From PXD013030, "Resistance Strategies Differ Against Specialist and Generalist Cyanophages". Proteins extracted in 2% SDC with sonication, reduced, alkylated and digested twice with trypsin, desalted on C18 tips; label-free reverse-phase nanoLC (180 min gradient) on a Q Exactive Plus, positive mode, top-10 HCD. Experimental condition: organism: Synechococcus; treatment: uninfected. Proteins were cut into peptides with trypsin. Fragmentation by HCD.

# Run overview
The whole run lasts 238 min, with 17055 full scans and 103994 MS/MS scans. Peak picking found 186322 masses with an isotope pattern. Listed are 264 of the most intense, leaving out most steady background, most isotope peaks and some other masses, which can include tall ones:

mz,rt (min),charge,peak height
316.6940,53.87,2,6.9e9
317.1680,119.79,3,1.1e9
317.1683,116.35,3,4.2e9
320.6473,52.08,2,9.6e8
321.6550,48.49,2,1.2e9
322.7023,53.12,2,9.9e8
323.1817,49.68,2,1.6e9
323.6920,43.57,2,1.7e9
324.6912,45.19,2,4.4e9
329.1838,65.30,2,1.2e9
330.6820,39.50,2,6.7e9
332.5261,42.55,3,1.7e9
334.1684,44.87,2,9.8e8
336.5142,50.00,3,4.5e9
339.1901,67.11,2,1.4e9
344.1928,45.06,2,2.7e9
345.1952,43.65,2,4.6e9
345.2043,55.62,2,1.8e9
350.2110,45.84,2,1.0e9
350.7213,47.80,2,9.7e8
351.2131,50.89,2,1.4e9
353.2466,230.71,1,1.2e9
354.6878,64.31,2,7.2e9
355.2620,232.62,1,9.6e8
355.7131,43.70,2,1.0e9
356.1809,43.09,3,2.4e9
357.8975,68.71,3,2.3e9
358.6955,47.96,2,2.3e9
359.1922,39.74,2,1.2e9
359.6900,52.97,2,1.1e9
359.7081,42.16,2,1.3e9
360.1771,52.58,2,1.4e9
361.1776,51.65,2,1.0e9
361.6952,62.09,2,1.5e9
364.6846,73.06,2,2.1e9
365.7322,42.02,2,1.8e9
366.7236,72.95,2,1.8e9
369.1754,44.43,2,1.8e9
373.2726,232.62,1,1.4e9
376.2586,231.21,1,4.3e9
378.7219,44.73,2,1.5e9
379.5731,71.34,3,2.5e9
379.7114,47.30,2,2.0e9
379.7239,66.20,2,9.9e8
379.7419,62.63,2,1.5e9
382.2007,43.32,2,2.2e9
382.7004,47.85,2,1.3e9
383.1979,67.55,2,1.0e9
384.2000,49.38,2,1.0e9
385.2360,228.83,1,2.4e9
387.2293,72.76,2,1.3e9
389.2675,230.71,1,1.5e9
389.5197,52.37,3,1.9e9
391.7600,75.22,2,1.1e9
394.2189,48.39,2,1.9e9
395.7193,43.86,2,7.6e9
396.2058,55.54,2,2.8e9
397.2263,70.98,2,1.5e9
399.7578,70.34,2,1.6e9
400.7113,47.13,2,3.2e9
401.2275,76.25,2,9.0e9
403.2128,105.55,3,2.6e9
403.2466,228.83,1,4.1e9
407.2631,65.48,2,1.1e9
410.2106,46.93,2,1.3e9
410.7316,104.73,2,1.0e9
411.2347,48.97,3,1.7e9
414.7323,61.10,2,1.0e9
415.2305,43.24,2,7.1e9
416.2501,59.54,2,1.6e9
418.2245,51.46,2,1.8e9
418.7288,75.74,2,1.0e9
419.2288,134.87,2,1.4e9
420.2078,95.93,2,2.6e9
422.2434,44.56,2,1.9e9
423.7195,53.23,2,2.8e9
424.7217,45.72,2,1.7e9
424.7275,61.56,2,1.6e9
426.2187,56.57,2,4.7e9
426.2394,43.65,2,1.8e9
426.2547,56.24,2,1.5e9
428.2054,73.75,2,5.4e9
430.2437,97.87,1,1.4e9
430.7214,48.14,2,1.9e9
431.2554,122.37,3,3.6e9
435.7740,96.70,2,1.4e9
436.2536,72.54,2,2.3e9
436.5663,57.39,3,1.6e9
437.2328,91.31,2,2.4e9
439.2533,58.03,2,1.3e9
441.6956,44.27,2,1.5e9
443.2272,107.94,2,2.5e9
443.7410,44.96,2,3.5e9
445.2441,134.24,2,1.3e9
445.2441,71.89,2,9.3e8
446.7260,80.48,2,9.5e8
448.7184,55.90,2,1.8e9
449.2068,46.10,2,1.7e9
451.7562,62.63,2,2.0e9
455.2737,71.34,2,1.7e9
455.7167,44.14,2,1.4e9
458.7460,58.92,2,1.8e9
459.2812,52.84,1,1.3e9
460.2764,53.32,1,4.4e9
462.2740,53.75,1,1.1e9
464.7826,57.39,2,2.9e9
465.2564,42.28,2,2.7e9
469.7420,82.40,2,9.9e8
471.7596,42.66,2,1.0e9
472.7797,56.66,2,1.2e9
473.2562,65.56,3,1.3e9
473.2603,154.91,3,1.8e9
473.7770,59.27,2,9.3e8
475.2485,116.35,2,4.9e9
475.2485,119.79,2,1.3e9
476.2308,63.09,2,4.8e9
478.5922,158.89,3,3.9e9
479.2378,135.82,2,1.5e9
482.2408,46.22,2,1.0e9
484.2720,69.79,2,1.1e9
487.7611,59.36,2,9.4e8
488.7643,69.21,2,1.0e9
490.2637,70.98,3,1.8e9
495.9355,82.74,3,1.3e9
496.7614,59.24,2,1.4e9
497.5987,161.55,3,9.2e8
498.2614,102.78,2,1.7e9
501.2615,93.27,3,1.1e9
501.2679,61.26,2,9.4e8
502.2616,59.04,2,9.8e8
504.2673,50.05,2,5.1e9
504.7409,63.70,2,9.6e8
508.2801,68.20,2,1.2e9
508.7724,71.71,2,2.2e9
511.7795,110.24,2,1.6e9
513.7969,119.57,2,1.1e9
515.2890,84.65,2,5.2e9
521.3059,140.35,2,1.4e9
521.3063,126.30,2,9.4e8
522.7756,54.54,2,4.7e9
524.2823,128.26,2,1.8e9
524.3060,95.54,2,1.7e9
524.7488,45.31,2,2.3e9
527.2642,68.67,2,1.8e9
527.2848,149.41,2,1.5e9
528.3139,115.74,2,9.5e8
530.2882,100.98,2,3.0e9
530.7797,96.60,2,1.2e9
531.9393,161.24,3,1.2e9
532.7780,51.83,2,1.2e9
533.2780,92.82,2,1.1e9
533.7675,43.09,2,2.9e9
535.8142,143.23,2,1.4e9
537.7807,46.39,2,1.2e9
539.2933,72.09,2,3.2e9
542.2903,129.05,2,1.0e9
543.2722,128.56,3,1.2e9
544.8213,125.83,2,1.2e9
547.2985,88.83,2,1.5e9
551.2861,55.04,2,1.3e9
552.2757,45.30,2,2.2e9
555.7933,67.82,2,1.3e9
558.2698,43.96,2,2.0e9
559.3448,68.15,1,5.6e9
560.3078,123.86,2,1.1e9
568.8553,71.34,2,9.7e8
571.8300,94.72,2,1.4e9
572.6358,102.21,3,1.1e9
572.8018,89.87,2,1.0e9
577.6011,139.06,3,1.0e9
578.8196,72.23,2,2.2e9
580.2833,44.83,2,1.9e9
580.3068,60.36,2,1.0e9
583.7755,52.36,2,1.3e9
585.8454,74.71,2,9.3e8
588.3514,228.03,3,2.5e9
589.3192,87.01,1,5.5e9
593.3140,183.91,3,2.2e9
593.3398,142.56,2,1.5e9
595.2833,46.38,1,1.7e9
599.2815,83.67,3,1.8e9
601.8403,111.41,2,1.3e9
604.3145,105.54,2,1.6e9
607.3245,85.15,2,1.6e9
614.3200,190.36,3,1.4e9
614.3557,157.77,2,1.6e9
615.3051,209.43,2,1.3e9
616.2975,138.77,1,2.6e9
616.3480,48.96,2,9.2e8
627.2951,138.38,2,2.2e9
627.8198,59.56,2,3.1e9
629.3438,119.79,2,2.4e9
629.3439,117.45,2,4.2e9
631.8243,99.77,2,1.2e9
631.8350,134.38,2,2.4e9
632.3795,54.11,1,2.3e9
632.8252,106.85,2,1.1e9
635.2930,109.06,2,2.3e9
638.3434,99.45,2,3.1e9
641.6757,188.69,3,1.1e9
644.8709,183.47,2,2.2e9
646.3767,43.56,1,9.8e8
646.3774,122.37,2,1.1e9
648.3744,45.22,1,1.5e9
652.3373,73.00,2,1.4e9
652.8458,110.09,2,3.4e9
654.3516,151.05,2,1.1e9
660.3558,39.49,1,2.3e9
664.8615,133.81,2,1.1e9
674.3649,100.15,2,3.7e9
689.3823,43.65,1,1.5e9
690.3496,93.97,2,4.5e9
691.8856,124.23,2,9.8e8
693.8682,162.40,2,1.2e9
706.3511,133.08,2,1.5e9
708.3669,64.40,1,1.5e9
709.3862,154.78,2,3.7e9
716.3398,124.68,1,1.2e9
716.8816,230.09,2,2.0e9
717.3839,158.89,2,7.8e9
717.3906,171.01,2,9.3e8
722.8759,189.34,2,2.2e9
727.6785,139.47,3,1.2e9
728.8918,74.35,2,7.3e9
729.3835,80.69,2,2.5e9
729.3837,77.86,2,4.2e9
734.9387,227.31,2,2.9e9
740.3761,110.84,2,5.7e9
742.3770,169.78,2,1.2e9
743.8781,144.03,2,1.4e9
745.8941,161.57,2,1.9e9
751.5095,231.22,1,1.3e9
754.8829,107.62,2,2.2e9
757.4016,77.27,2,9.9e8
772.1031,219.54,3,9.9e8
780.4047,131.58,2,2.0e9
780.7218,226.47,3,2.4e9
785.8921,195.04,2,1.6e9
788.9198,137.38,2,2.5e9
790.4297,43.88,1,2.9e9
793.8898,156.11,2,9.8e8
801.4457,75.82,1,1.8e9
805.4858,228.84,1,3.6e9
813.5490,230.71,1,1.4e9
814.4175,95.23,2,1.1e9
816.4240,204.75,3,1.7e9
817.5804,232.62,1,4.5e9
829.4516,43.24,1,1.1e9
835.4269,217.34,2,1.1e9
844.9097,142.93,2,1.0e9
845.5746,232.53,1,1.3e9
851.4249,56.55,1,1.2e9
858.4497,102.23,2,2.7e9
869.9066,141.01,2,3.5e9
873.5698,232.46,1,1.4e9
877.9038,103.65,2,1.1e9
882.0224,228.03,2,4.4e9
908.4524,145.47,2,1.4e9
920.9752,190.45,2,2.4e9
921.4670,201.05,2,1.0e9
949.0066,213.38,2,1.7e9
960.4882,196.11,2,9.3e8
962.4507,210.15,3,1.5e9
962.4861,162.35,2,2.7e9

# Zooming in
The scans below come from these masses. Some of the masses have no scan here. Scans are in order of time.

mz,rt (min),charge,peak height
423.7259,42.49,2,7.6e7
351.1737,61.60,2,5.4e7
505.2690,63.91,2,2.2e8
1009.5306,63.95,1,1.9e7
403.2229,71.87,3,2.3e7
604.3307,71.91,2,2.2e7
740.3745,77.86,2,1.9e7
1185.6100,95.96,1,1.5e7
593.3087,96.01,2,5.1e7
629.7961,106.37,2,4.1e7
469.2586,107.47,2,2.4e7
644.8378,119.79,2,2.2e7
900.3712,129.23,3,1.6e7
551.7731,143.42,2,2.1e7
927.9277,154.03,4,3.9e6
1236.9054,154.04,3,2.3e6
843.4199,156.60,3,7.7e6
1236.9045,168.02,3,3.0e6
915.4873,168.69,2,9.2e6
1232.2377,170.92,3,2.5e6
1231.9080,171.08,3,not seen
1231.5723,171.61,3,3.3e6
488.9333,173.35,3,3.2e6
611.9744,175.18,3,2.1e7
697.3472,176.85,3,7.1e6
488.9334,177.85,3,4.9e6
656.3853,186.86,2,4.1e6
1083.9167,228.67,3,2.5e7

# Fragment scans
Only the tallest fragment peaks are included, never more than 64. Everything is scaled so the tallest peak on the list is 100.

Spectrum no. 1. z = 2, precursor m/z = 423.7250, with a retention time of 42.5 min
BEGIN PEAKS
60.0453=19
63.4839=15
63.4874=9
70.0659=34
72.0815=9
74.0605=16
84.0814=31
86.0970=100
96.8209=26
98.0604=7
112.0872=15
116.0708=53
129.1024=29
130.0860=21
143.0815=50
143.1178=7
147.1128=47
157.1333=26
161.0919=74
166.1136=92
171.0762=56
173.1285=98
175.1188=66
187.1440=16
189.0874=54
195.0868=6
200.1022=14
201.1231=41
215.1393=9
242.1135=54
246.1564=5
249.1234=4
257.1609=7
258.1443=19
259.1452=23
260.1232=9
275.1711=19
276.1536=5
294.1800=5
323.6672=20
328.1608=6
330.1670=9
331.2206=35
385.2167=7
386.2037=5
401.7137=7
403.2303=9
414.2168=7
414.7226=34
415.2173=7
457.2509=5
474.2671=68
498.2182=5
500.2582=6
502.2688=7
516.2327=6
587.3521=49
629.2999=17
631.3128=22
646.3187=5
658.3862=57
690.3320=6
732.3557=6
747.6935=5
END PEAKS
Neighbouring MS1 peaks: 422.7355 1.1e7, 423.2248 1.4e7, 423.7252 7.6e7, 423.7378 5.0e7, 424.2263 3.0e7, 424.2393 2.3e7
Call: no confident match
Part of the spectrum fits: STAIAQQK, 2+, precursor 423.74. Ions: y(1) 147.1128, b(2) 189.0874, b(3) 260.1232, y(2) 275.1711, y(3) 403.2303, y(4) 474.2671, y(5) 587.3521, y(6) 658.3862

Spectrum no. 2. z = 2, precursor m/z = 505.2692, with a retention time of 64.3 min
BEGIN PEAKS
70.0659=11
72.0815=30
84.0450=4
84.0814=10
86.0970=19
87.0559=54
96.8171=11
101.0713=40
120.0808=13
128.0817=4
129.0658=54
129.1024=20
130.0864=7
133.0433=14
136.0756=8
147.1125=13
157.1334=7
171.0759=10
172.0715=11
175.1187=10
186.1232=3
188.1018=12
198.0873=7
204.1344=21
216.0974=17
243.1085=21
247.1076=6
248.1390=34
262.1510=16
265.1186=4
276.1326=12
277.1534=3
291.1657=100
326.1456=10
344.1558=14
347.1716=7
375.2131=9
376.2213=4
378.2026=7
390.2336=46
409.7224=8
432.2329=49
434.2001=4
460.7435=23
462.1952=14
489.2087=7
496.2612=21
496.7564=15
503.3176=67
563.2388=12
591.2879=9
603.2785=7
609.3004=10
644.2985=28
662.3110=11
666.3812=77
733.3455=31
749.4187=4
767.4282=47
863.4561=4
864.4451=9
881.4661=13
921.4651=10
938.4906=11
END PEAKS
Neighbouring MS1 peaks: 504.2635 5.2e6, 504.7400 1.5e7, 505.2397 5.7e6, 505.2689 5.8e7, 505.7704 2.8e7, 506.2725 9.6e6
Call: AGNTYLVSGK
Match probability: 99%
Peak identities:
mz,ion
291.1657,y(3)
666.3812,y(6)
503.3176,y(5)
129.0658,b(2)
87.0559,Imm-N
432.2329,y(8)-H2O(2+)
767.4282,y(7)
390.2336,y(4)
101.0713,a(2)
72.0815,Imm-V
460.7435,y(9)-H2O(2+)
243.1085,b(3)
496.2612,precursor-H2O(2+)
204.1344,y(2)
129.1024,y(1)-H2O
86.0970,Imm-L/I
216.0974,int(NT)
496.7564,precursor-NH3(2+)
344.1558,b(4)
881.4661,y(8)
147.1125,y(1)
188.1018,int(NT-CO)
938.4906,y(9)
172.0715,int(GN)
921.4651,y(9)-NH3
84.0814,Imm-K-NH3
326.1456,b(4)-H2O
375.2131,y(7)-H2O(2+)
864.4451,y(8)-NH3
136.0756,Imm-Y
198.0873,int(NT-H2O)
378.2026,int(TYL)
489.2087,b(5)-H2O
130.0864,y(1)-NH3
603.2785,b(6)-NH3
247.1076,int(TY-H2O)
863.4561,y(8)-H2O
265.1186,int(TY)
376.2213,int(YLV)
749.4187,y(7)-H2O
277.1534,int(YL)
186.1232,y(2)-H2O

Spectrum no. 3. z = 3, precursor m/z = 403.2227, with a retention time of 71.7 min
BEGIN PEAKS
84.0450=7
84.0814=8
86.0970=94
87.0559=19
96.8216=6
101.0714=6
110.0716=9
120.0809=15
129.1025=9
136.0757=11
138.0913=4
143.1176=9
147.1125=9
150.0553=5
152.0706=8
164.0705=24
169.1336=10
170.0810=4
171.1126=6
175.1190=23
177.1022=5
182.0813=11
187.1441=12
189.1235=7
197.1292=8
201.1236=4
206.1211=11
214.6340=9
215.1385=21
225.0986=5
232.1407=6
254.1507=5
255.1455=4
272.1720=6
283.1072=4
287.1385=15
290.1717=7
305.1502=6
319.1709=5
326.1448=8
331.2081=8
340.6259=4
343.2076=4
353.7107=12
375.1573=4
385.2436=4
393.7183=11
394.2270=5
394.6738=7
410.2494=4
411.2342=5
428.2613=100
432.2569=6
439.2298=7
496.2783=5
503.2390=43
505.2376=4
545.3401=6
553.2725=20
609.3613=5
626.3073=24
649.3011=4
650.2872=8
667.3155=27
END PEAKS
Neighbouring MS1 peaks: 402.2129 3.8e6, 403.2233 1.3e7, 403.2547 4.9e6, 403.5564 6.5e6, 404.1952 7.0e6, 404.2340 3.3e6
Call: HSTINNLPVGR
Match probability: 99%
Peak identities:
mz,ion
428.2613,y(4)
86.0970,Imm-L/I
667.3155,b(6)
175.1190,y(1)
215.1385,int(TI)
553.2725,b(5)
87.0559,Imm-N
187.1441,int(TI-CO)
206.1211,y(4)-NH3(2+)
169.1336,int(PV-CO)
214.6340,y(4)(2+)
110.0716,Imm-H
197.1292,int(PV)
331.2081,y(3)
326.1448,b(3)
650.2872,b(6)-NH3
439.2298,b(4)
232.1407,y(2)
225.0986,b(2)
411.2342,y(4)-NH3
254.1507,int(PVG)
649.3011,b(6)-H2O
410.2494,y(4)-H2O

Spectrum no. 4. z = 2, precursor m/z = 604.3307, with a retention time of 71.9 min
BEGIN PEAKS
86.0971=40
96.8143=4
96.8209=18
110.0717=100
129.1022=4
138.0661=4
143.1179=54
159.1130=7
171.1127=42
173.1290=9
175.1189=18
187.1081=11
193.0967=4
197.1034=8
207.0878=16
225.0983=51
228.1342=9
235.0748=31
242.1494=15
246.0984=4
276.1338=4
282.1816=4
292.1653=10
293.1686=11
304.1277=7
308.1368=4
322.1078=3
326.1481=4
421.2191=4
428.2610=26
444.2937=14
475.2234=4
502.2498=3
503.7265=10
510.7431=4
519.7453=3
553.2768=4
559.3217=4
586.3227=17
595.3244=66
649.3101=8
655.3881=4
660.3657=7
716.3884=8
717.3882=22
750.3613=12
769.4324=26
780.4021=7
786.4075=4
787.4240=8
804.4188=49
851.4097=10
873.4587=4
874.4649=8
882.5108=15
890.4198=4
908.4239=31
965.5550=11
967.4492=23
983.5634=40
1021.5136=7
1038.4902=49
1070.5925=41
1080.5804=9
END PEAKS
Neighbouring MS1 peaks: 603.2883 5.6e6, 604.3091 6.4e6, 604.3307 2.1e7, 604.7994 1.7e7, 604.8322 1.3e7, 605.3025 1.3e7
Same neutral mass as scan 3, in a different charge state and at about the same time. Shared peaks include scan 3's b(2), b(3), b(5), y(1) and y(4).
Call: HSTINNLPVGR
Match probability: 99%
Peak identities:
mz,ion
110.0717,Imm-H
595.3244,precursor-H2O(2+)
225.0983,b(2)
1070.5925,y(10)
86.0971,Imm-L/I
983.5634,y(9)
428.2610,y(4)
769.4324,y(7)
175.1189,y(1)
207.0878,b(2)-H2O
882.5108,y(8)
965.5550,y(9)-H2O
228.1342,int(IN)
649.3101,b(6)-H2O
197.1034,a(2)
780.4021,b(7)
553.2768,b(5)
326.1481,b(3)
421.2191,b(4)-H2O
308.1368,b(3)-H2O
655.3881,y(6)

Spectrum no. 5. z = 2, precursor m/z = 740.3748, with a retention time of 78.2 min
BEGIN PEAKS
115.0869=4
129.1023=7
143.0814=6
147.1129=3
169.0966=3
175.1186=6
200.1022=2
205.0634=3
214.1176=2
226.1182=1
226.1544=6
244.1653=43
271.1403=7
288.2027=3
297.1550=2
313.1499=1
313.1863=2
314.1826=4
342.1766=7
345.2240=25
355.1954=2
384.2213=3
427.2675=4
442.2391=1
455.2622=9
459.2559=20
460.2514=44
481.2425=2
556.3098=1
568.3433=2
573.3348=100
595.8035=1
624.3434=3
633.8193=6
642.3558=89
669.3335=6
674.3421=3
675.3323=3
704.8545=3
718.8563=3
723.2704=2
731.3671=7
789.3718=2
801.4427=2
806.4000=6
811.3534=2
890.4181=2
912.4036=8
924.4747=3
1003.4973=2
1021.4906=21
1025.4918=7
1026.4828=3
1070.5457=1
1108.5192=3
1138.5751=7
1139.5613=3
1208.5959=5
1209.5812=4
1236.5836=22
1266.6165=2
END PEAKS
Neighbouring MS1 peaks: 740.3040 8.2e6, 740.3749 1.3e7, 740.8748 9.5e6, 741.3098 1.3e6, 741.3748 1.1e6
Call: no confident match

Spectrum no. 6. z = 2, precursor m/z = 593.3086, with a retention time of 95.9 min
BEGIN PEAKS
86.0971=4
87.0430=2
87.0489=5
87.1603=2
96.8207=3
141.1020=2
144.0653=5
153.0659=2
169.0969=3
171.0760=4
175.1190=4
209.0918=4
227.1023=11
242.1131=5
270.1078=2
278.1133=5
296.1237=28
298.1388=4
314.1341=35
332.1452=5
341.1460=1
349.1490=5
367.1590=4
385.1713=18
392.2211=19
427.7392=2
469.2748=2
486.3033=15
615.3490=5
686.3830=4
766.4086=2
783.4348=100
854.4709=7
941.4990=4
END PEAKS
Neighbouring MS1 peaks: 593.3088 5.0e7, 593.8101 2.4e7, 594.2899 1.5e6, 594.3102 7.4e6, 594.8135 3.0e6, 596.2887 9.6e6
Call: [Acetyl]-TTSAPAEPTLR
Match probability: 99%
Peak identities:
mz,ion
783.4348,y(7)
314.1341,b(3)-H2O
392.2211,y(7)(2+)
385.1713,b(4)-H2O
486.3033,y(4)
227.1023,b(2)-H2O
854.4709,y(8)
332.1452,b(3)
144.0653,b(1)
615.3490,y(5)
86.0971,Imm-L/I
941.4990,y(9)
175.1190,y(1)
686.3830,y(6)
298.1388,int(PAE)
169.0969,int(AP)
766.4086,y(7)-NH3
469.2748,y(4)-NH3
141.1020,int(AP-CO)
427.7392,y(8)(2+)

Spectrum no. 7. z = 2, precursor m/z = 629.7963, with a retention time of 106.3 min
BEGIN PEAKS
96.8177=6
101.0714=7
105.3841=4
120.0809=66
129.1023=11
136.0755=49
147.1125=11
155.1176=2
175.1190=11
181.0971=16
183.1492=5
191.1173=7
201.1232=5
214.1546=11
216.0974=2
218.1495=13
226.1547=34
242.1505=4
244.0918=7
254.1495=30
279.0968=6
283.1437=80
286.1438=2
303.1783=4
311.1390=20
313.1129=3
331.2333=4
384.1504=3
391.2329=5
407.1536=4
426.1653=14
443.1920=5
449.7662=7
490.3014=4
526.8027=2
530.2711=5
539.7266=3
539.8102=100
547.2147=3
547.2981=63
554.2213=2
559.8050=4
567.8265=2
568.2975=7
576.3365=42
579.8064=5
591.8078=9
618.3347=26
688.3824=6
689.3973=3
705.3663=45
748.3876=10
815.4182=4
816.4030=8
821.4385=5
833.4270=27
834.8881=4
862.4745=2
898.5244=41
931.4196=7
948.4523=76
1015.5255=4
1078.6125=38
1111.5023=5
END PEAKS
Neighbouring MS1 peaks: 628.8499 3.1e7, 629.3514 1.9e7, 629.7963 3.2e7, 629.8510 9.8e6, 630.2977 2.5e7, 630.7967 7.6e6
Call: FYDQSAPFQR
Match probability: 99%
Peak identities:
mz,ion
283.1437,a(2)
948.4523,y(8)
120.0809,Imm-F
547.2981,y(4)
136.0755,Imm-Y
705.3663,y(6)
833.4270,y(7)
618.3347,y(5)
311.1390,b(2)
426.1653,b(3)
175.1190,y(1)
816.4030,y(7)-NH3
101.0714,Imm-Q
931.4196,y(8)-NH3
244.0918,int(DQ)
279.0968,int(YD)
530.2711,y(4)-NH3
407.1536,int(YDQ)
815.4182,y(7)-H2O
303.1783,y(2)
554.2213,b(4)
216.0974,int(QS)

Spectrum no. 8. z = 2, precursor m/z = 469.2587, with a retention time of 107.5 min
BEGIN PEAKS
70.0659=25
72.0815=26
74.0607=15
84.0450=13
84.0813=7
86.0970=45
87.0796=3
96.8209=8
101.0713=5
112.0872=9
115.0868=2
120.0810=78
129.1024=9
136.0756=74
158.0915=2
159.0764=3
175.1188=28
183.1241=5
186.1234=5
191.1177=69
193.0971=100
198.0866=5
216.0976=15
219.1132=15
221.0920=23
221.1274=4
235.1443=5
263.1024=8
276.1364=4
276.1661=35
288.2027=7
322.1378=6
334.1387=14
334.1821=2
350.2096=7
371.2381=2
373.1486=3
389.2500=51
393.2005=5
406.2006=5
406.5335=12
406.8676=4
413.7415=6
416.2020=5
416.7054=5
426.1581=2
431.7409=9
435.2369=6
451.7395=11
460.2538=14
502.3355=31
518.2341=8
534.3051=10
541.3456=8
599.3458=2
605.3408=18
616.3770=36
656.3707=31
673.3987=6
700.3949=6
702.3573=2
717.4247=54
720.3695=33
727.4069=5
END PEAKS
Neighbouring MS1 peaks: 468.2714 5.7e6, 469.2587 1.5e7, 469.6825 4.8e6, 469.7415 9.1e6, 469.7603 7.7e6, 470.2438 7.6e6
Call: GYTNLLTR
Match probability: 99%
Peak identities:
mz,ion
193.0971,a(2)
136.0756,Imm-Y
717.4247,y(6)
389.2500,y(3)
86.0970,Imm-L/I
616.3770,y(5)
276.1661,y(2)
502.3355,y(4)
175.1188,y(1)
221.0920,b(2)
216.0976,int(TN)
74.0607,Imm-T
460.2538,precursor-H2O(2+)
112.0872,Imm-R-NH3
431.7409,y(7)-H2O(2+)
350.2096,y(6)-H2O(2+)
700.3949,y(6)-NH3
322.1378,b(3)
198.0866,int(TN-H2O)
371.2381,y(3)-H2O
158.0915,y(1)-NH3
599.3458,y(5)-NH3

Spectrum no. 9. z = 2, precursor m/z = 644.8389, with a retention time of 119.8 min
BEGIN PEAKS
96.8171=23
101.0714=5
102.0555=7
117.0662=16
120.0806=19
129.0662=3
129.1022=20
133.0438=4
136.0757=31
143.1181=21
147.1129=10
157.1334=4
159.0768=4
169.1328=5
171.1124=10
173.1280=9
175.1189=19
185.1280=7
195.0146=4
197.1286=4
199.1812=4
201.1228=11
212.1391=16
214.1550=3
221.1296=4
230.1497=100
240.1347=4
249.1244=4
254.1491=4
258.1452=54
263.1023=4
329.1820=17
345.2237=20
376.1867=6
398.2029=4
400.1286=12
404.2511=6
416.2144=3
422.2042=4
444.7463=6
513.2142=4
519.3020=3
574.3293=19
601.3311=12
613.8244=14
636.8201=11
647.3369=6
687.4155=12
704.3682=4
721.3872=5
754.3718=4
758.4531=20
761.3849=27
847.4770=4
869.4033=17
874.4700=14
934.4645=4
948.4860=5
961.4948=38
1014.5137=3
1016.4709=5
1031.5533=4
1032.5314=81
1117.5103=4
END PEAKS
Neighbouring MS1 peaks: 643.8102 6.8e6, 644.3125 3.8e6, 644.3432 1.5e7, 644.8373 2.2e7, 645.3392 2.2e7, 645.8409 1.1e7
Call: no confident match

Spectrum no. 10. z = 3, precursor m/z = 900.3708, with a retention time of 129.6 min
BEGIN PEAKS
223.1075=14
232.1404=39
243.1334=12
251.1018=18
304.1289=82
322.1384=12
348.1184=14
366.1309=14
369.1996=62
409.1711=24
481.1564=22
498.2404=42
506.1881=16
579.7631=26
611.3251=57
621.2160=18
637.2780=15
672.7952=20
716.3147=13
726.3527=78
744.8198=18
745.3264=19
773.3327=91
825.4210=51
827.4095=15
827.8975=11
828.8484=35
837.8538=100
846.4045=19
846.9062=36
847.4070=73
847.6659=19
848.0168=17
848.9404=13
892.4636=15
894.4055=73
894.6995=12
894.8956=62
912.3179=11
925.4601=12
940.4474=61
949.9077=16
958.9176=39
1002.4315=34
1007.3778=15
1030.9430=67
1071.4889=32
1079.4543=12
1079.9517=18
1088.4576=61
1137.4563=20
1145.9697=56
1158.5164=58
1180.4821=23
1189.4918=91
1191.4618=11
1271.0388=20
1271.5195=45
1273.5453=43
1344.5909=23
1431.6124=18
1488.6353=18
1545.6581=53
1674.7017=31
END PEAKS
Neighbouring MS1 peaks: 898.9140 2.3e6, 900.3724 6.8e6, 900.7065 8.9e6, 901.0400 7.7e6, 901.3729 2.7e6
Call: GTYSDDGSEIEGGSADSMDVDLEHGR
Match probability: 99%
Peak identities:
mz,ion
837.8538,y(16)(2+)
1189.4918,y(23)(2+)
773.3327,y(15)(2+)
304.1289,b(3)-H2O
726.3527,y(6)
1030.9430,y(20)(2+)
369.1996,y(3)
1088.4576,y(21)(2+)
940.4474,y(8)
1158.5164,y(10)
611.3251,y(5)
1145.9697,y(22)(2+)
1545.6581,y(15)
825.4210,y(7)
1273.5453,y(11)
498.2404,y(4)
232.1404,y(2)
958.9176,y(18)(2+)
828.8484,y(16)-H2O(2+)
1002.4315,y(19)(2+)
1071.4889,y(9)
1674.7017,y(16)
579.7631,y(10)(2+)
409.1711,b(4)
1180.4821,y(23)-H2O(2+)
1344.5909,y(12)
481.1564,int(YSDD)
672.7952,y(12)(2+)
1137.4563,y(22)-NH3(2+)
745.3264,y(14)(2+)+i
744.8198,y(14)(2+)
251.1018,int(YS)
1488.6353,y(14)
1431.6124,y(13)
621.2160,b(6)-H2O
1079.9517,y(21)-NH3(2+)
506.1881,b(5)-H2O
949.9077,y(18)-H2O(2+)
637.2780,y(11)(2+)
366.1309,int(YSD)
348.1184,int(YSD-H2O)
223.1075,int(YS-CO)
716.3147,y(13)(2+)
322.1384,b(3)
894.6995,precursor-NH3(3+)
1079.4543,y(21)-H2O(2+)
243.1334,int(EI)
912.3179,b(9)

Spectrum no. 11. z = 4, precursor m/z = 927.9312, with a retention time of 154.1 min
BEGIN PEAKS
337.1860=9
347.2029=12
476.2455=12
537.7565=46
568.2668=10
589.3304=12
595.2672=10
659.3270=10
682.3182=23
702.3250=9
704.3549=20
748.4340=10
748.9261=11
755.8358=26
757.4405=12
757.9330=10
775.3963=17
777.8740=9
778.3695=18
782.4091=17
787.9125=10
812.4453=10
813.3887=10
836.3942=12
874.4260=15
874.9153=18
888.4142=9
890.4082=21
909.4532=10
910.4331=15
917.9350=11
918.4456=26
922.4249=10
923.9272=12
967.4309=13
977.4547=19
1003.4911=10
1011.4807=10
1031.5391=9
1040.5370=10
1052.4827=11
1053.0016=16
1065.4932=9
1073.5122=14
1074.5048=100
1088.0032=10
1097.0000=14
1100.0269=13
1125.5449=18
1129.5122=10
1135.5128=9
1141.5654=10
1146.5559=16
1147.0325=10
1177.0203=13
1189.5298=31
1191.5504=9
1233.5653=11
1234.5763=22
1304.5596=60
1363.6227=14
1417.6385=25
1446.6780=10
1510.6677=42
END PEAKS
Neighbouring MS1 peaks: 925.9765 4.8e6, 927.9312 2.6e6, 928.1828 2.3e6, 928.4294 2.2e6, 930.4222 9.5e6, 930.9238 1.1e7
Call: M[Oxidation]QNLRPDYTVEM[Oxidation]PPAASSTAVLDDPSDADLEATR
Match probability: 99%
Peak identities:
mz,ion
1074.5048,y(10)
1304.5596,y(12)
537.7565,y(10)(2+)
1510.6677,b(12)
1189.5298,y(11)
755.8358,b(12)(2+)
1417.6385,y(13)
682.3182,b(11)(2+)
1234.5763,b(10)
890.4082,y(8)
704.3549,y(6)
977.4547,y(9)
775.3963,y(7)
1097.0000,b(20)(2+)
1363.6227,b(11)
1100.0269,y(22)(2+)
967.4309,b(17)(2+)
347.2029,y(3)
476.2455,y(4)
589.3304,y(5)
836.3942,y(16)-NH3(2+)
923.9272,b(16)(2+)
1052.4827,b(19)-H2O(2+)
568.2668,b(9)(2+)
659.3270,b(5)
1088.0032,b(20)-H2O(2+)
595.2672,y(11)(2+)
888.4142,b(15)(2+)
337.1860,int(PPAA)
1135.5128,b(9)

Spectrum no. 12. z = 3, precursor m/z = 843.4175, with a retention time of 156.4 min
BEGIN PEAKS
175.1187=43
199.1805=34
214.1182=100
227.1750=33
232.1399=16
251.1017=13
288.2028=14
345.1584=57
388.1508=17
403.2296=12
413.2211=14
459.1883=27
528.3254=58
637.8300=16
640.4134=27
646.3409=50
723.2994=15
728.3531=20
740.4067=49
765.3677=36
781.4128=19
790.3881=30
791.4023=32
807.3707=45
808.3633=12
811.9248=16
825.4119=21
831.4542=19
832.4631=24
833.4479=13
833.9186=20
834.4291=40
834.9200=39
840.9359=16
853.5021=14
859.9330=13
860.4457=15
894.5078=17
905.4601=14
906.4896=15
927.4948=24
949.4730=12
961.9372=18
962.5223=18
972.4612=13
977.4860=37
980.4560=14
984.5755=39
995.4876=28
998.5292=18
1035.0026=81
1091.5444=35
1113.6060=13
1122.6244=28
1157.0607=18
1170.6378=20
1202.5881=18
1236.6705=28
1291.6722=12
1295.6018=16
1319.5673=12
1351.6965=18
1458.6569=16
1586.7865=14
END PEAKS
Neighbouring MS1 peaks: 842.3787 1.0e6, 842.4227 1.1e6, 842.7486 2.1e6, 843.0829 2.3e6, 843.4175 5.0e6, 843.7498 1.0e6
Call: VNMIDGSEVMVDNPATLPDPQKR as its M+2 isotope
Match probability: 99%
Peak identities:
mz,ion
214.1182,b(2)
1035.0026,y(19)(2+)
528.3254,y(4)
345.1584,b(3)
740.4067,y(6)
175.1187,y(1)
977.4860,y(18)(2+)
1091.5444,y(20)(2+)
791.4023,y(14)(2+)
1122.6244,y(10)
1236.6705,y(11)
1157.0607,y(21)(2+)
1351.6965,y(12)
840.9359,y(15)(2+)
905.4601,y(16)(2+)

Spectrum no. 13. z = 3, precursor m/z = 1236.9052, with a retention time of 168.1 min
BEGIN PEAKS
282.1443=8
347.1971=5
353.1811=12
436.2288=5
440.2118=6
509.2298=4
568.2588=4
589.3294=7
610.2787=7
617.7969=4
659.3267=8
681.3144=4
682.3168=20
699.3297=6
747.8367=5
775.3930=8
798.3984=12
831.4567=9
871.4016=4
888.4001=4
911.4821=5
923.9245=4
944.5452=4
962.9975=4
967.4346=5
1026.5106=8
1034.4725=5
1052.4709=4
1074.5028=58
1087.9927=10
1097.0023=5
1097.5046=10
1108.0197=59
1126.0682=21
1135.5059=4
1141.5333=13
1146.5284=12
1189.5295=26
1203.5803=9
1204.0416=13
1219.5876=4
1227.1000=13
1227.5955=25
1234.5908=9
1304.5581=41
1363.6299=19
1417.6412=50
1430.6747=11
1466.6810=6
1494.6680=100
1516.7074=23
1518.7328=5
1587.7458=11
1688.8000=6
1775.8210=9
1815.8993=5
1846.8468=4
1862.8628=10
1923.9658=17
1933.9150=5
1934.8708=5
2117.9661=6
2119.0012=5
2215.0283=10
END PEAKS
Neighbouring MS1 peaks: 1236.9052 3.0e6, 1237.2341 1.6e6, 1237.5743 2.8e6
Same neutral mass as scan 11, in a different charge state, but 14 min later. A modification may sit on another residue here, which would move the fragments between the two sites. Shared peaks include that scan's b(17)(2+), b(20)(2+), y(5), y(7), y(10), y(11), y(12) and y(13).
Call: M[Oxidation]QNLRPDYTVEMPP[Oxidation]AASSTAVLDDPSDADLEATR
Match probability: 60%
Close rivals: M[Oxidation]QNLRPDYTVEMP[Oxidation]PAASSTAVLDDPSDADLEATR, 35%
Positional isomers that this scan does not fully resolve.
Peak identities (first sequence):
mz,ion
1494.6680,b(12)
1108.0197,y(22)(2+)
1074.5028,y(10)
1417.6412,y(13)
1304.5581,y(12)
1189.5295,y(11)
1516.7074,y(14)
682.3168,b(11)(2+)
1363.6299,b(11)
353.1811,int(PP[Oxidation]AA)
1146.5284,b(21)(2+)
1587.7458,y(15)
1430.6747,b(12)-CH4SO
2215.0283,y(22)
1097.5046,b(20)(2+)+i
1862.8628,y(18)
1087.9927,b(20)-H2O(2+)
1234.5908,b(10)
1775.8210,b(15)
775.3930,y(7)
659.3267,b(5)
282.1443,int(PP[Oxidation]A)
589.3294,y(5)
440.2118,int(PP[Oxidation]AAS)
2117.9661,y(21)
1688.8000,y(16)
1466.6810,a(12)
747.8367,b(12)(2+)
1097.0023,b(20)(2+)
1034.4725,b(8)
967.4346,b(17)(2+)
1846.8468,b(16)
1135.5059,b(9)
617.7969,b(10)(2+)
568.2588,b(9)(2+)
923.9245,b(16)(2+)
888.4001,b(15)(2+)
871.4016,b(7)
509.2298,b(8)-NH3(2+)
1052.4709,b(19)-H2O(2+)

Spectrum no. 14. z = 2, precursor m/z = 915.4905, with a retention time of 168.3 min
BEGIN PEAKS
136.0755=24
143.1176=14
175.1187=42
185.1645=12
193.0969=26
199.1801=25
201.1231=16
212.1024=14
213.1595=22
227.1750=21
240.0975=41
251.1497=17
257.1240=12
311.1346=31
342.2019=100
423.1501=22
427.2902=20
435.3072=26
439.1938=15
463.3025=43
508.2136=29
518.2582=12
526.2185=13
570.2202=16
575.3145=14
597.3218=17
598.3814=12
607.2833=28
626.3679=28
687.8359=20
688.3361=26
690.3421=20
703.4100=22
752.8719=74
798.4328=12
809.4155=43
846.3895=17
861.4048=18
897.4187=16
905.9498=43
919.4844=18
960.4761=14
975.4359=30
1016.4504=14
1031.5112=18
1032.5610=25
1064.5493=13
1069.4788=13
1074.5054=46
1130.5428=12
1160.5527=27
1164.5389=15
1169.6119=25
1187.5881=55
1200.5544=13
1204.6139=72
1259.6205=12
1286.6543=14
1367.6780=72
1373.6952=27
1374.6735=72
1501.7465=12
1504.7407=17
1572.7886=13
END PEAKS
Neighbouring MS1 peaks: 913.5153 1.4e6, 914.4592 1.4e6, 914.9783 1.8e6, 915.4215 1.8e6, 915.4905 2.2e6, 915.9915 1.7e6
Call: LVLHYGDLTDSTNLIR
Match probability: 99%
Peak identities:
mz,ion
752.8719,y(13)(2+)
1367.6780,y(12)
1204.6139,y(11)
1187.5881,y(11)-NH3
463.3025,b(4)
809.4155,y(14)(2+)
175.1187,y(1)
626.3679,b(5)
435.3072,a(4)
1032.5610,y(9)
136.0755,Imm-Y
703.4100,y(6)
213.1595,b(2)
919.4844,y(8)
1504.7407,y(13)
185.1645,a(2)

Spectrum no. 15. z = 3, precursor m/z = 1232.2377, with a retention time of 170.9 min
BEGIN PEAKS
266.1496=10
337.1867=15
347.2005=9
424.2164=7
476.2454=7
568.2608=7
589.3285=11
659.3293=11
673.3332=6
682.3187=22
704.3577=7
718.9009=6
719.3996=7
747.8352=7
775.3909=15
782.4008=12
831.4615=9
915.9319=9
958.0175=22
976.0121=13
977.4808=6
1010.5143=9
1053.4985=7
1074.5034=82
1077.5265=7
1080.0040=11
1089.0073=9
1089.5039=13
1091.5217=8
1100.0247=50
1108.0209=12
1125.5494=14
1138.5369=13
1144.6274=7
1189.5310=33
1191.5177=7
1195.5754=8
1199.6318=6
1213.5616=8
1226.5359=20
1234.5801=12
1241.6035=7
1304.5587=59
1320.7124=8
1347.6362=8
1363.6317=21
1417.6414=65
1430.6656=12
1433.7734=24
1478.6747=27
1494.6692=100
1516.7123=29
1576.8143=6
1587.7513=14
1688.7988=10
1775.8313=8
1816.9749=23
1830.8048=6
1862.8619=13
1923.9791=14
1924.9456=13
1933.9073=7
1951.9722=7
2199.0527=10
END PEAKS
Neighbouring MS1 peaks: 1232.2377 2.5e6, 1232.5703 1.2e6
Call: M[Oxidation]QNLRPDYTVEMPPAASSTAVLDDPSDADLEATR as its M+2 isotope
Match probability: 99%
Peak identities:
mz,ion
1494.6692,b(12)
1074.5034,y(10)
1417.6414,y(13)
1304.5587,y(12)
1100.0247,y(22)(2+)
1189.5310,y(11)
1516.7123,y(14)
682.3187,b(11)(2+)
1363.6317,b(11)
775.3909,y(7)
337.1867,int(PPAA)
1587.7513,y(15)
1089.5039,b(20)(2+)+i
1862.8619,y(18)
1138.5369,b(21)(2+)
1430.6656,b(12)-CH4SO
1234.5801,b(10)
1080.0040,b(20)-H2O(2+)
589.3285,y(5)
659.3293,b(5)
266.1496,int(PPA)
2199.0527,y(22)
915.9319,b(16)(2+)
1089.0073,b(20)(2+)
347.2005,y(3)
1091.5217,y(22)-NH3(2+)
1775.8313,y(17)
568.2608,b(9)(2+)
747.8352,b(12)(2+)
424.2164,int(PPAAS)
704.3577,y(6)
1933.9073,y(19)
476.2454,y(4)

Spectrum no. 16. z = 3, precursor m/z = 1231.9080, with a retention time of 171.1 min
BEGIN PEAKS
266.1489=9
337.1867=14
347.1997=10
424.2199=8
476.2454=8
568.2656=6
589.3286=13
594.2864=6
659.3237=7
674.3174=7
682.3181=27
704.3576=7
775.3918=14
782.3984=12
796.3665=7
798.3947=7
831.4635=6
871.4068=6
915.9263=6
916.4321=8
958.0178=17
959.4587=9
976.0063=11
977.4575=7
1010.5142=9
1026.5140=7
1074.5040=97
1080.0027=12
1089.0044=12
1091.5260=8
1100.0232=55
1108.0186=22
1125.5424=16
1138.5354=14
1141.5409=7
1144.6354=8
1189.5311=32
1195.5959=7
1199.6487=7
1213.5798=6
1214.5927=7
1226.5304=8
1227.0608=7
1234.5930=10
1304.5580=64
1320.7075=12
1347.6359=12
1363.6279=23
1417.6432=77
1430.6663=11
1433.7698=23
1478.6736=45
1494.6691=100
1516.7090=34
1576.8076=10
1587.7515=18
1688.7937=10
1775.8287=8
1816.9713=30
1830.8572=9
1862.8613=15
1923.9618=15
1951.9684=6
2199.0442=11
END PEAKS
Call: M[Oxidation]QNLRPDYTVEMPPAASSTAVLDDPSDADLEATR as its M+1 isotope
Match probability: 99%
Peak identities:
mz,ion
1494.6691,b(12)
1074.5040,y(10)
1417.6432,y(13)
1304.5580,y(12)
1100.0232,y(22)(2+)
1516.7090,y(14)
1189.5311,y(11)
682.3181,b(11)(2+)
1363.6279,b(11)
1587.7515,y(15)
1862.8613,y(18)
775.3918,y(7)
1138.5354,b(21)(2+)
337.1867,int(PPAA)
589.3286,y(5)
1080.0027,b(20)-H2O(2+)
1089.0044,b(20)(2+)
1430.6663,b(12)-CH4SO
2199.0442,y(22)
347.1997,y(3)
1234.5930,b(10)
1830.8572,b(16)
266.1489,int(PPA)
916.4321,b(16)(2+)+i
1775.8287,y(17)
476.2454,y(4)
424.2199,int(PPAAS)
659.3237,b(5)
704.3576,y(6)
977.4575,y(9)
796.3665,b(13)(2+)
871.4068,b(7)
568.2656,b(9)(2+)
915.9263,b(16)(2+)

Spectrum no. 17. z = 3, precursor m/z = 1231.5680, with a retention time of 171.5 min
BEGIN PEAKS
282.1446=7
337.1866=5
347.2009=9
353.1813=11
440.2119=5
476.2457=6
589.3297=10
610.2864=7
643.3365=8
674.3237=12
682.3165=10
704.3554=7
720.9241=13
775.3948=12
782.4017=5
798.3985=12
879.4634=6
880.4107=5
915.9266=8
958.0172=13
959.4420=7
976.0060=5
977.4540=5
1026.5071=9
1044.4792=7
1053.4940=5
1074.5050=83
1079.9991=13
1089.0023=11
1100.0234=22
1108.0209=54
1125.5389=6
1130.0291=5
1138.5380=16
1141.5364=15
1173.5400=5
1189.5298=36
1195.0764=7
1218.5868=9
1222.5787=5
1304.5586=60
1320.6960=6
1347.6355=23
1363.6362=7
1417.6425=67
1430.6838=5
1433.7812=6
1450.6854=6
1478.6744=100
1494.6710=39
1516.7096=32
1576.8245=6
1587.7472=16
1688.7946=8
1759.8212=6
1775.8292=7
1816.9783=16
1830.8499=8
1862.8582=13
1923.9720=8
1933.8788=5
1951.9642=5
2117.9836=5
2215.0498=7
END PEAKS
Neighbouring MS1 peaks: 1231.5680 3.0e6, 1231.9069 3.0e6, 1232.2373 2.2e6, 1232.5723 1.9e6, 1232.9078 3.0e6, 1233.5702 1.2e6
Compared with scan 11, the neutral mass is about 16.01 Da lighter. The peaks in common include scan 11's y(6), y(7), y(9), y(10), y(11), y(12), y(13) and y(22)(2+). Moved by the same mass, divided by the ion's charge: scan 11's b(10) to 1218.5868, b(11) to 1347.6355, b(11)(2+) to 674.3237, b(12) to 1494.6710, b(15)(2+) to 880.4107.
Call: MQNLRPDYTVEM[Oxidation]PPAASSTAVLDDPSDADLEATR
Match probability: 98%
Peak identities:
mz,ion
1074.5050,y(10)
1417.6425,y(13)
1304.5586,y(12)
1494.6710,b(12)
1189.5298,y(11)
1516.7096,y(14)
1347.6355,b(11)
1100.0234,y(22)(2+)
1587.7472,y(15)
1138.5380,b(21)(2+)
1141.5364,y(23)-CH4SO(2+)
1079.9991,b(20)-H2O(2+)
1862.8582,y(18)
674.3237,b(11)(2+)
775.3948,y(7)
1089.0023,b(20)(2+)
589.3297,y(5)
347.2009,y(3)
1218.5868,b(10)
643.3365,b(5)
915.9266,b(16)(2+)
1830.8499,b(16)
1195.0764,b(22)(2+)
1775.8292,y(17)
704.3554,y(6)
959.4420,b(17)(2+)
1044.4792,b(19)-H2O(2+)
476.2457,y(4)
1759.8212,b(15)
1173.5400,y(23)(2+)
880.4107,b(15)(2+)
977.4540,y(9)
1130.0291,b(21)-NH3(2+)
337.1866,int(PPAA)

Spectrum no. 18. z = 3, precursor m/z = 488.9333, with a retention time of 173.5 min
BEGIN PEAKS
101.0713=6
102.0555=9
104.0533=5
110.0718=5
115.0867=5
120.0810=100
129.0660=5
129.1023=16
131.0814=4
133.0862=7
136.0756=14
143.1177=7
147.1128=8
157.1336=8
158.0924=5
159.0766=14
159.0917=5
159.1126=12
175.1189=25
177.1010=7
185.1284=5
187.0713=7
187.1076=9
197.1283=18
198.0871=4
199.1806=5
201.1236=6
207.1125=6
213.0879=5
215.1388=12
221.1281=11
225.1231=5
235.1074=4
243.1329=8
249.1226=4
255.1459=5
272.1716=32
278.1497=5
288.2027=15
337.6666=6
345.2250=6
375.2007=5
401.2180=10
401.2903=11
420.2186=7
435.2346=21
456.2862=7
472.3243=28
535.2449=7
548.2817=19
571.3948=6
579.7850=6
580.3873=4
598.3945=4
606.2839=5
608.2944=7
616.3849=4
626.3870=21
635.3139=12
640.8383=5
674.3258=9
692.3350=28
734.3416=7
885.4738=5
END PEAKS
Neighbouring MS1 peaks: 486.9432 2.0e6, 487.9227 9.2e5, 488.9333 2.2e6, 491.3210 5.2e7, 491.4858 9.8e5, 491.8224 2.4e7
Call: KVS[Formyl]ILGFGSFEPR
Match probability: 80%
Peak identities:
mz,ion
120.0810,Imm-F
272.1716,y(2)
692.3350,y(6)
175.1189,y(1)
626.3870,b(6)
548.2817,y(4)
635.3139,y(5)
401.2180,y(3)
102.0555,Imm-E
674.3258,y(6)-H2O
456.2862,b(4)
337.6666,y(6)-H2O(2+)
207.1125,int(SF-CO)
375.2007,int(LGFG)
255.1459,y(2)-NH3
158.0924,y(1)-NH3
235.1074,int(SF)
598.3945,a(6)

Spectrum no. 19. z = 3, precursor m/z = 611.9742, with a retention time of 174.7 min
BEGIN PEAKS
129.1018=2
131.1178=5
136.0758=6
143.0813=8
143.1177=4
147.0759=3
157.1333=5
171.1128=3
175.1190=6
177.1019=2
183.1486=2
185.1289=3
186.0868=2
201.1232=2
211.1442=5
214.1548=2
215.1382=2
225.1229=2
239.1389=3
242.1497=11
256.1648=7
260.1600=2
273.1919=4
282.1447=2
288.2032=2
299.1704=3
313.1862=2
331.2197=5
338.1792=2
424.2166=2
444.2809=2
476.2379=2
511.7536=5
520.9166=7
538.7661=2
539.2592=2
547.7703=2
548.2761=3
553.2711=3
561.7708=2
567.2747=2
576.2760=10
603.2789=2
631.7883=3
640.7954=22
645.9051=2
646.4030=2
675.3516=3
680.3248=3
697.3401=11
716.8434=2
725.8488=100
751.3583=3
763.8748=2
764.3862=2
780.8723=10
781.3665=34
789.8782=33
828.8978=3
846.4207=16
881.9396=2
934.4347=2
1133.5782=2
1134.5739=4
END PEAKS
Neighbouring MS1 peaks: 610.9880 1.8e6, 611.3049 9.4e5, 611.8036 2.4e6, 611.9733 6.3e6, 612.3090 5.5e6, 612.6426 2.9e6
Call: AALQGIEEAFEASGERR
Match probability: 99%
Peak identities:
mz,ion
725.8488,y(13)(2+)
781.3665,y(14)-NH3(2+)
789.8782,y(14)(2+)
640.7954,y(11)(2+)
846.4207,y(15)(2+)
697.3401,y(12)(2+)
242.1497,int(LQ)
780.8723,y(14)-H2O(2+)
576.2760,y(10)(2+)
143.0813,b(2)
256.1648,b(3)
175.1190,y(1)
511.7536,y(9)(2+)
331.2197,y(2)
157.1333,int(AL-CO)
143.1177,int(GI-CO)
675.3516,y(6)
631.7883,y(11)-H2O(2+)
299.1704,int(LQG)
185.1289,int(AL)
171.1128,int(GI)
716.8434,y(13)-H2O(2+)
476.2379,y(8)(2+)
313.1862,int(ALQ)
424.2166,b(5)-NH3
338.1792,y(6)(2+)
881.9396,y(16)(2+)
186.0868,int(QG)
934.4347,y(8)-NH3
567.2747,y(10)-H2O(2+)
214.1548,int(LQ-CO)

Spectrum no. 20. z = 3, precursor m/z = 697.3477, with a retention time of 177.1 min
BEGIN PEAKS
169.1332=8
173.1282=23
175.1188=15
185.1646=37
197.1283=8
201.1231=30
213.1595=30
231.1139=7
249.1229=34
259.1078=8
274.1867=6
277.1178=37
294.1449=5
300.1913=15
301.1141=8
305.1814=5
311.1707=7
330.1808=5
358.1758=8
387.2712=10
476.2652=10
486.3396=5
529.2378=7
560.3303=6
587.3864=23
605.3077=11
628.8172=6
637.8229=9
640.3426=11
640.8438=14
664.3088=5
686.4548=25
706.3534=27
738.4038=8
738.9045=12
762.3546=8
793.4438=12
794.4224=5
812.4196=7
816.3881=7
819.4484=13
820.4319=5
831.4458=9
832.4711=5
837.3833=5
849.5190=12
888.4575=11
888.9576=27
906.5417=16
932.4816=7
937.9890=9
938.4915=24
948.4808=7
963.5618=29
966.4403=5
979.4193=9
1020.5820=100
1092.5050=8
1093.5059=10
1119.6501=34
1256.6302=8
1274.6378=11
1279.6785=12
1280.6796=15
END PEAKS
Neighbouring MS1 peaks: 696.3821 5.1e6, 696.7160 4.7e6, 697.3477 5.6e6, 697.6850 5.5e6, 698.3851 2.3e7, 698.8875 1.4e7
Call: SLVAAC[Carbamidomethyl]DVPAGTEITEAMVR
Match probability: 99%
Peak identities:
mz,ion
201.1231,b(2)
706.3534,y(6)
173.1282,a(2)
175.1188,y(1)
300.1913,b(3)
1274.6378,y(12)
605.3077,y(5)
476.2652,y(4)
637.8229,y(12)(2+)
1256.6302,y(12)-H2O
948.4808,y(8)
816.3881,b(8)
628.8172,y(12)-H2O(2+)
274.1867,y(2)

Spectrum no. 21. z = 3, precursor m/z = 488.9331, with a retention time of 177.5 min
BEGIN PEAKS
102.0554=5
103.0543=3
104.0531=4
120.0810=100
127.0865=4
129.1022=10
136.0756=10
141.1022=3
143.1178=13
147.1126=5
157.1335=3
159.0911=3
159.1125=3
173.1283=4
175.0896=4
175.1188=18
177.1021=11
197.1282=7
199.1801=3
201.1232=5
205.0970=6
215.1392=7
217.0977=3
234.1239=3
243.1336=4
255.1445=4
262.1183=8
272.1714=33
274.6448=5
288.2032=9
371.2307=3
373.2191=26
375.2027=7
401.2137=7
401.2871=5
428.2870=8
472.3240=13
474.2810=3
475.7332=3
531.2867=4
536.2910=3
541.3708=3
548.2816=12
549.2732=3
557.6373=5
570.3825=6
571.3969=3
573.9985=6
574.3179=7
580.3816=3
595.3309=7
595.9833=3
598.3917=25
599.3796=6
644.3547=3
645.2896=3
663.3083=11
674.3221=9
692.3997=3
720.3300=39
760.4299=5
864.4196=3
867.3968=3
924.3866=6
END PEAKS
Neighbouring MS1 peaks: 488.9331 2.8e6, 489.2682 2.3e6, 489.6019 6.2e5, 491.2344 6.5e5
Call: KVSILGFGS[Formyl]FEPR
Match probability: 90%
Peak identities:
mz,ion
120.0810,Imm-F
720.3300,y(6)
272.1714,y(2)
598.3917,b(6)
175.1188,y(1)
548.2816,y(4)
177.1021,int(GF-CO)
663.3083,y(5)
428.2870,b(4)
262.1183,int(GFG)
401.2137,y(3)
375.2027,int(LGFG)
205.0970,int(GF)
102.0554,Imm-E
201.1232,int(SI)
274.6448,y(4)(2+)
255.1445,y(2)-NH3
173.1283,int(SI-CO)
371.2307,int(SILG)
541.3708,b(5)
580.3816,b(6)-H2O
867.3968,y(7)

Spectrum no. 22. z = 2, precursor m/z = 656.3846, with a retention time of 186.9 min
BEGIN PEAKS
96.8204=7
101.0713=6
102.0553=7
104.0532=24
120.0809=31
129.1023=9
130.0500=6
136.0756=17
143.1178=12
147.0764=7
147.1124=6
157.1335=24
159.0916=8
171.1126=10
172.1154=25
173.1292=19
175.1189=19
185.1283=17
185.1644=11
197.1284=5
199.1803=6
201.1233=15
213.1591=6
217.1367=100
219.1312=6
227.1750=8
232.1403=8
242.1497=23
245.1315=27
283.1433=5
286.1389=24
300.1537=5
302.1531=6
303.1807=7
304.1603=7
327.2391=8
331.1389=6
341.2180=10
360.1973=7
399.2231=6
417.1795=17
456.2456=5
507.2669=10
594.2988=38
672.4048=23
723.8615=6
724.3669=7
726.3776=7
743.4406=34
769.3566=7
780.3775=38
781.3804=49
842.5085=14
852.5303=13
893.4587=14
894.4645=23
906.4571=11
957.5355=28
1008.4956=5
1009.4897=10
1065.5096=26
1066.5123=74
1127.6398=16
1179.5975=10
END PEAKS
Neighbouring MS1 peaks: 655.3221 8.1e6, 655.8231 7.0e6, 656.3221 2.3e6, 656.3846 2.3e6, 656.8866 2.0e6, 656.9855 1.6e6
Call: ALGLDVAGVDIIR
Match probability: 99%
Peak identities:
mz,ion
743.4406,y(7)
957.5355,y(9)
286.1389,int(GLD)
157.1335,a(2)
672.4048,y(6)
242.1497,b(3)
175.1189,y(1)
185.1283,b(2)
1127.6398,y(11)
842.5085,y(8)
399.2231,int(LGLD)

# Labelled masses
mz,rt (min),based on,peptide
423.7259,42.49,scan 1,unassigned
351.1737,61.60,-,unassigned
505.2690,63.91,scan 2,AGNTYLVSGK
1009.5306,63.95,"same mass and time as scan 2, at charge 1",AGNTYLVSGK
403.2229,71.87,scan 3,HSTINNLPVGR
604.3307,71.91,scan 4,HSTINNLPVGR
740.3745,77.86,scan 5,unassigned
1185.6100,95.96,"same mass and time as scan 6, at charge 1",[Acetyl]-TTSAPAEPTLR
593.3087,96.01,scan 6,[Acetyl]-TTSAPAEPTLR
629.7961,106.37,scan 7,FYDQSAPFQR
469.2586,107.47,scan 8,GYTNLLTR
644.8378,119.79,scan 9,unassigned
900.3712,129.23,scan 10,GTYSDDGSEIEGGSADSMDVDLEHGR
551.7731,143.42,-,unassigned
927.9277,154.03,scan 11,M[Oxidation]QNLRPDYTVEM[Oxidation]PPAASSTAVLDDPSDADLEATR
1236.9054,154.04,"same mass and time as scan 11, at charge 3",M[Oxidation]QNLRPDYTVEM[Oxidation]PPAASSTAVLDDPSDADLEATR
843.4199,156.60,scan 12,VNMIDGSEVMVDNPATLPDPQKR as its M+2 isotope
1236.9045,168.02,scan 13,M[Oxidation]QNLRPDYTVEMPP[Oxidation]AASSTAVLDDPSDADLEATR (site uncertain)
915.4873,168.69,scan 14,LVLHYGDLTDSTNLIR
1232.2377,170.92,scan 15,M[Oxidation]QNLRPDYTVEMPPAASSTAVLDDPSDADLEATR as its M+2 isotope
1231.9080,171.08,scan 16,M[Oxidation]QNLRPDYTVEMPPAASSTAVLDDPSDADLEATR as its M+1 isotope
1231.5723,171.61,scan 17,MQNLRPDYTVEM[Oxidation]PPAASSTAVLDDPSDADLEATR
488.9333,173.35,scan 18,KVS[Formyl]ILGFGSFEPR (uncertain)
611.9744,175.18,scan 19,AALQGIEEAFEASGERR
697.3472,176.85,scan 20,SLVAAC[Carbamidomethyl]DVPAGTEITEAMVR
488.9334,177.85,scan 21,KVSILGFGS[Formyl]FEPR
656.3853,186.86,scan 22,ALGLDVAGVDIIR
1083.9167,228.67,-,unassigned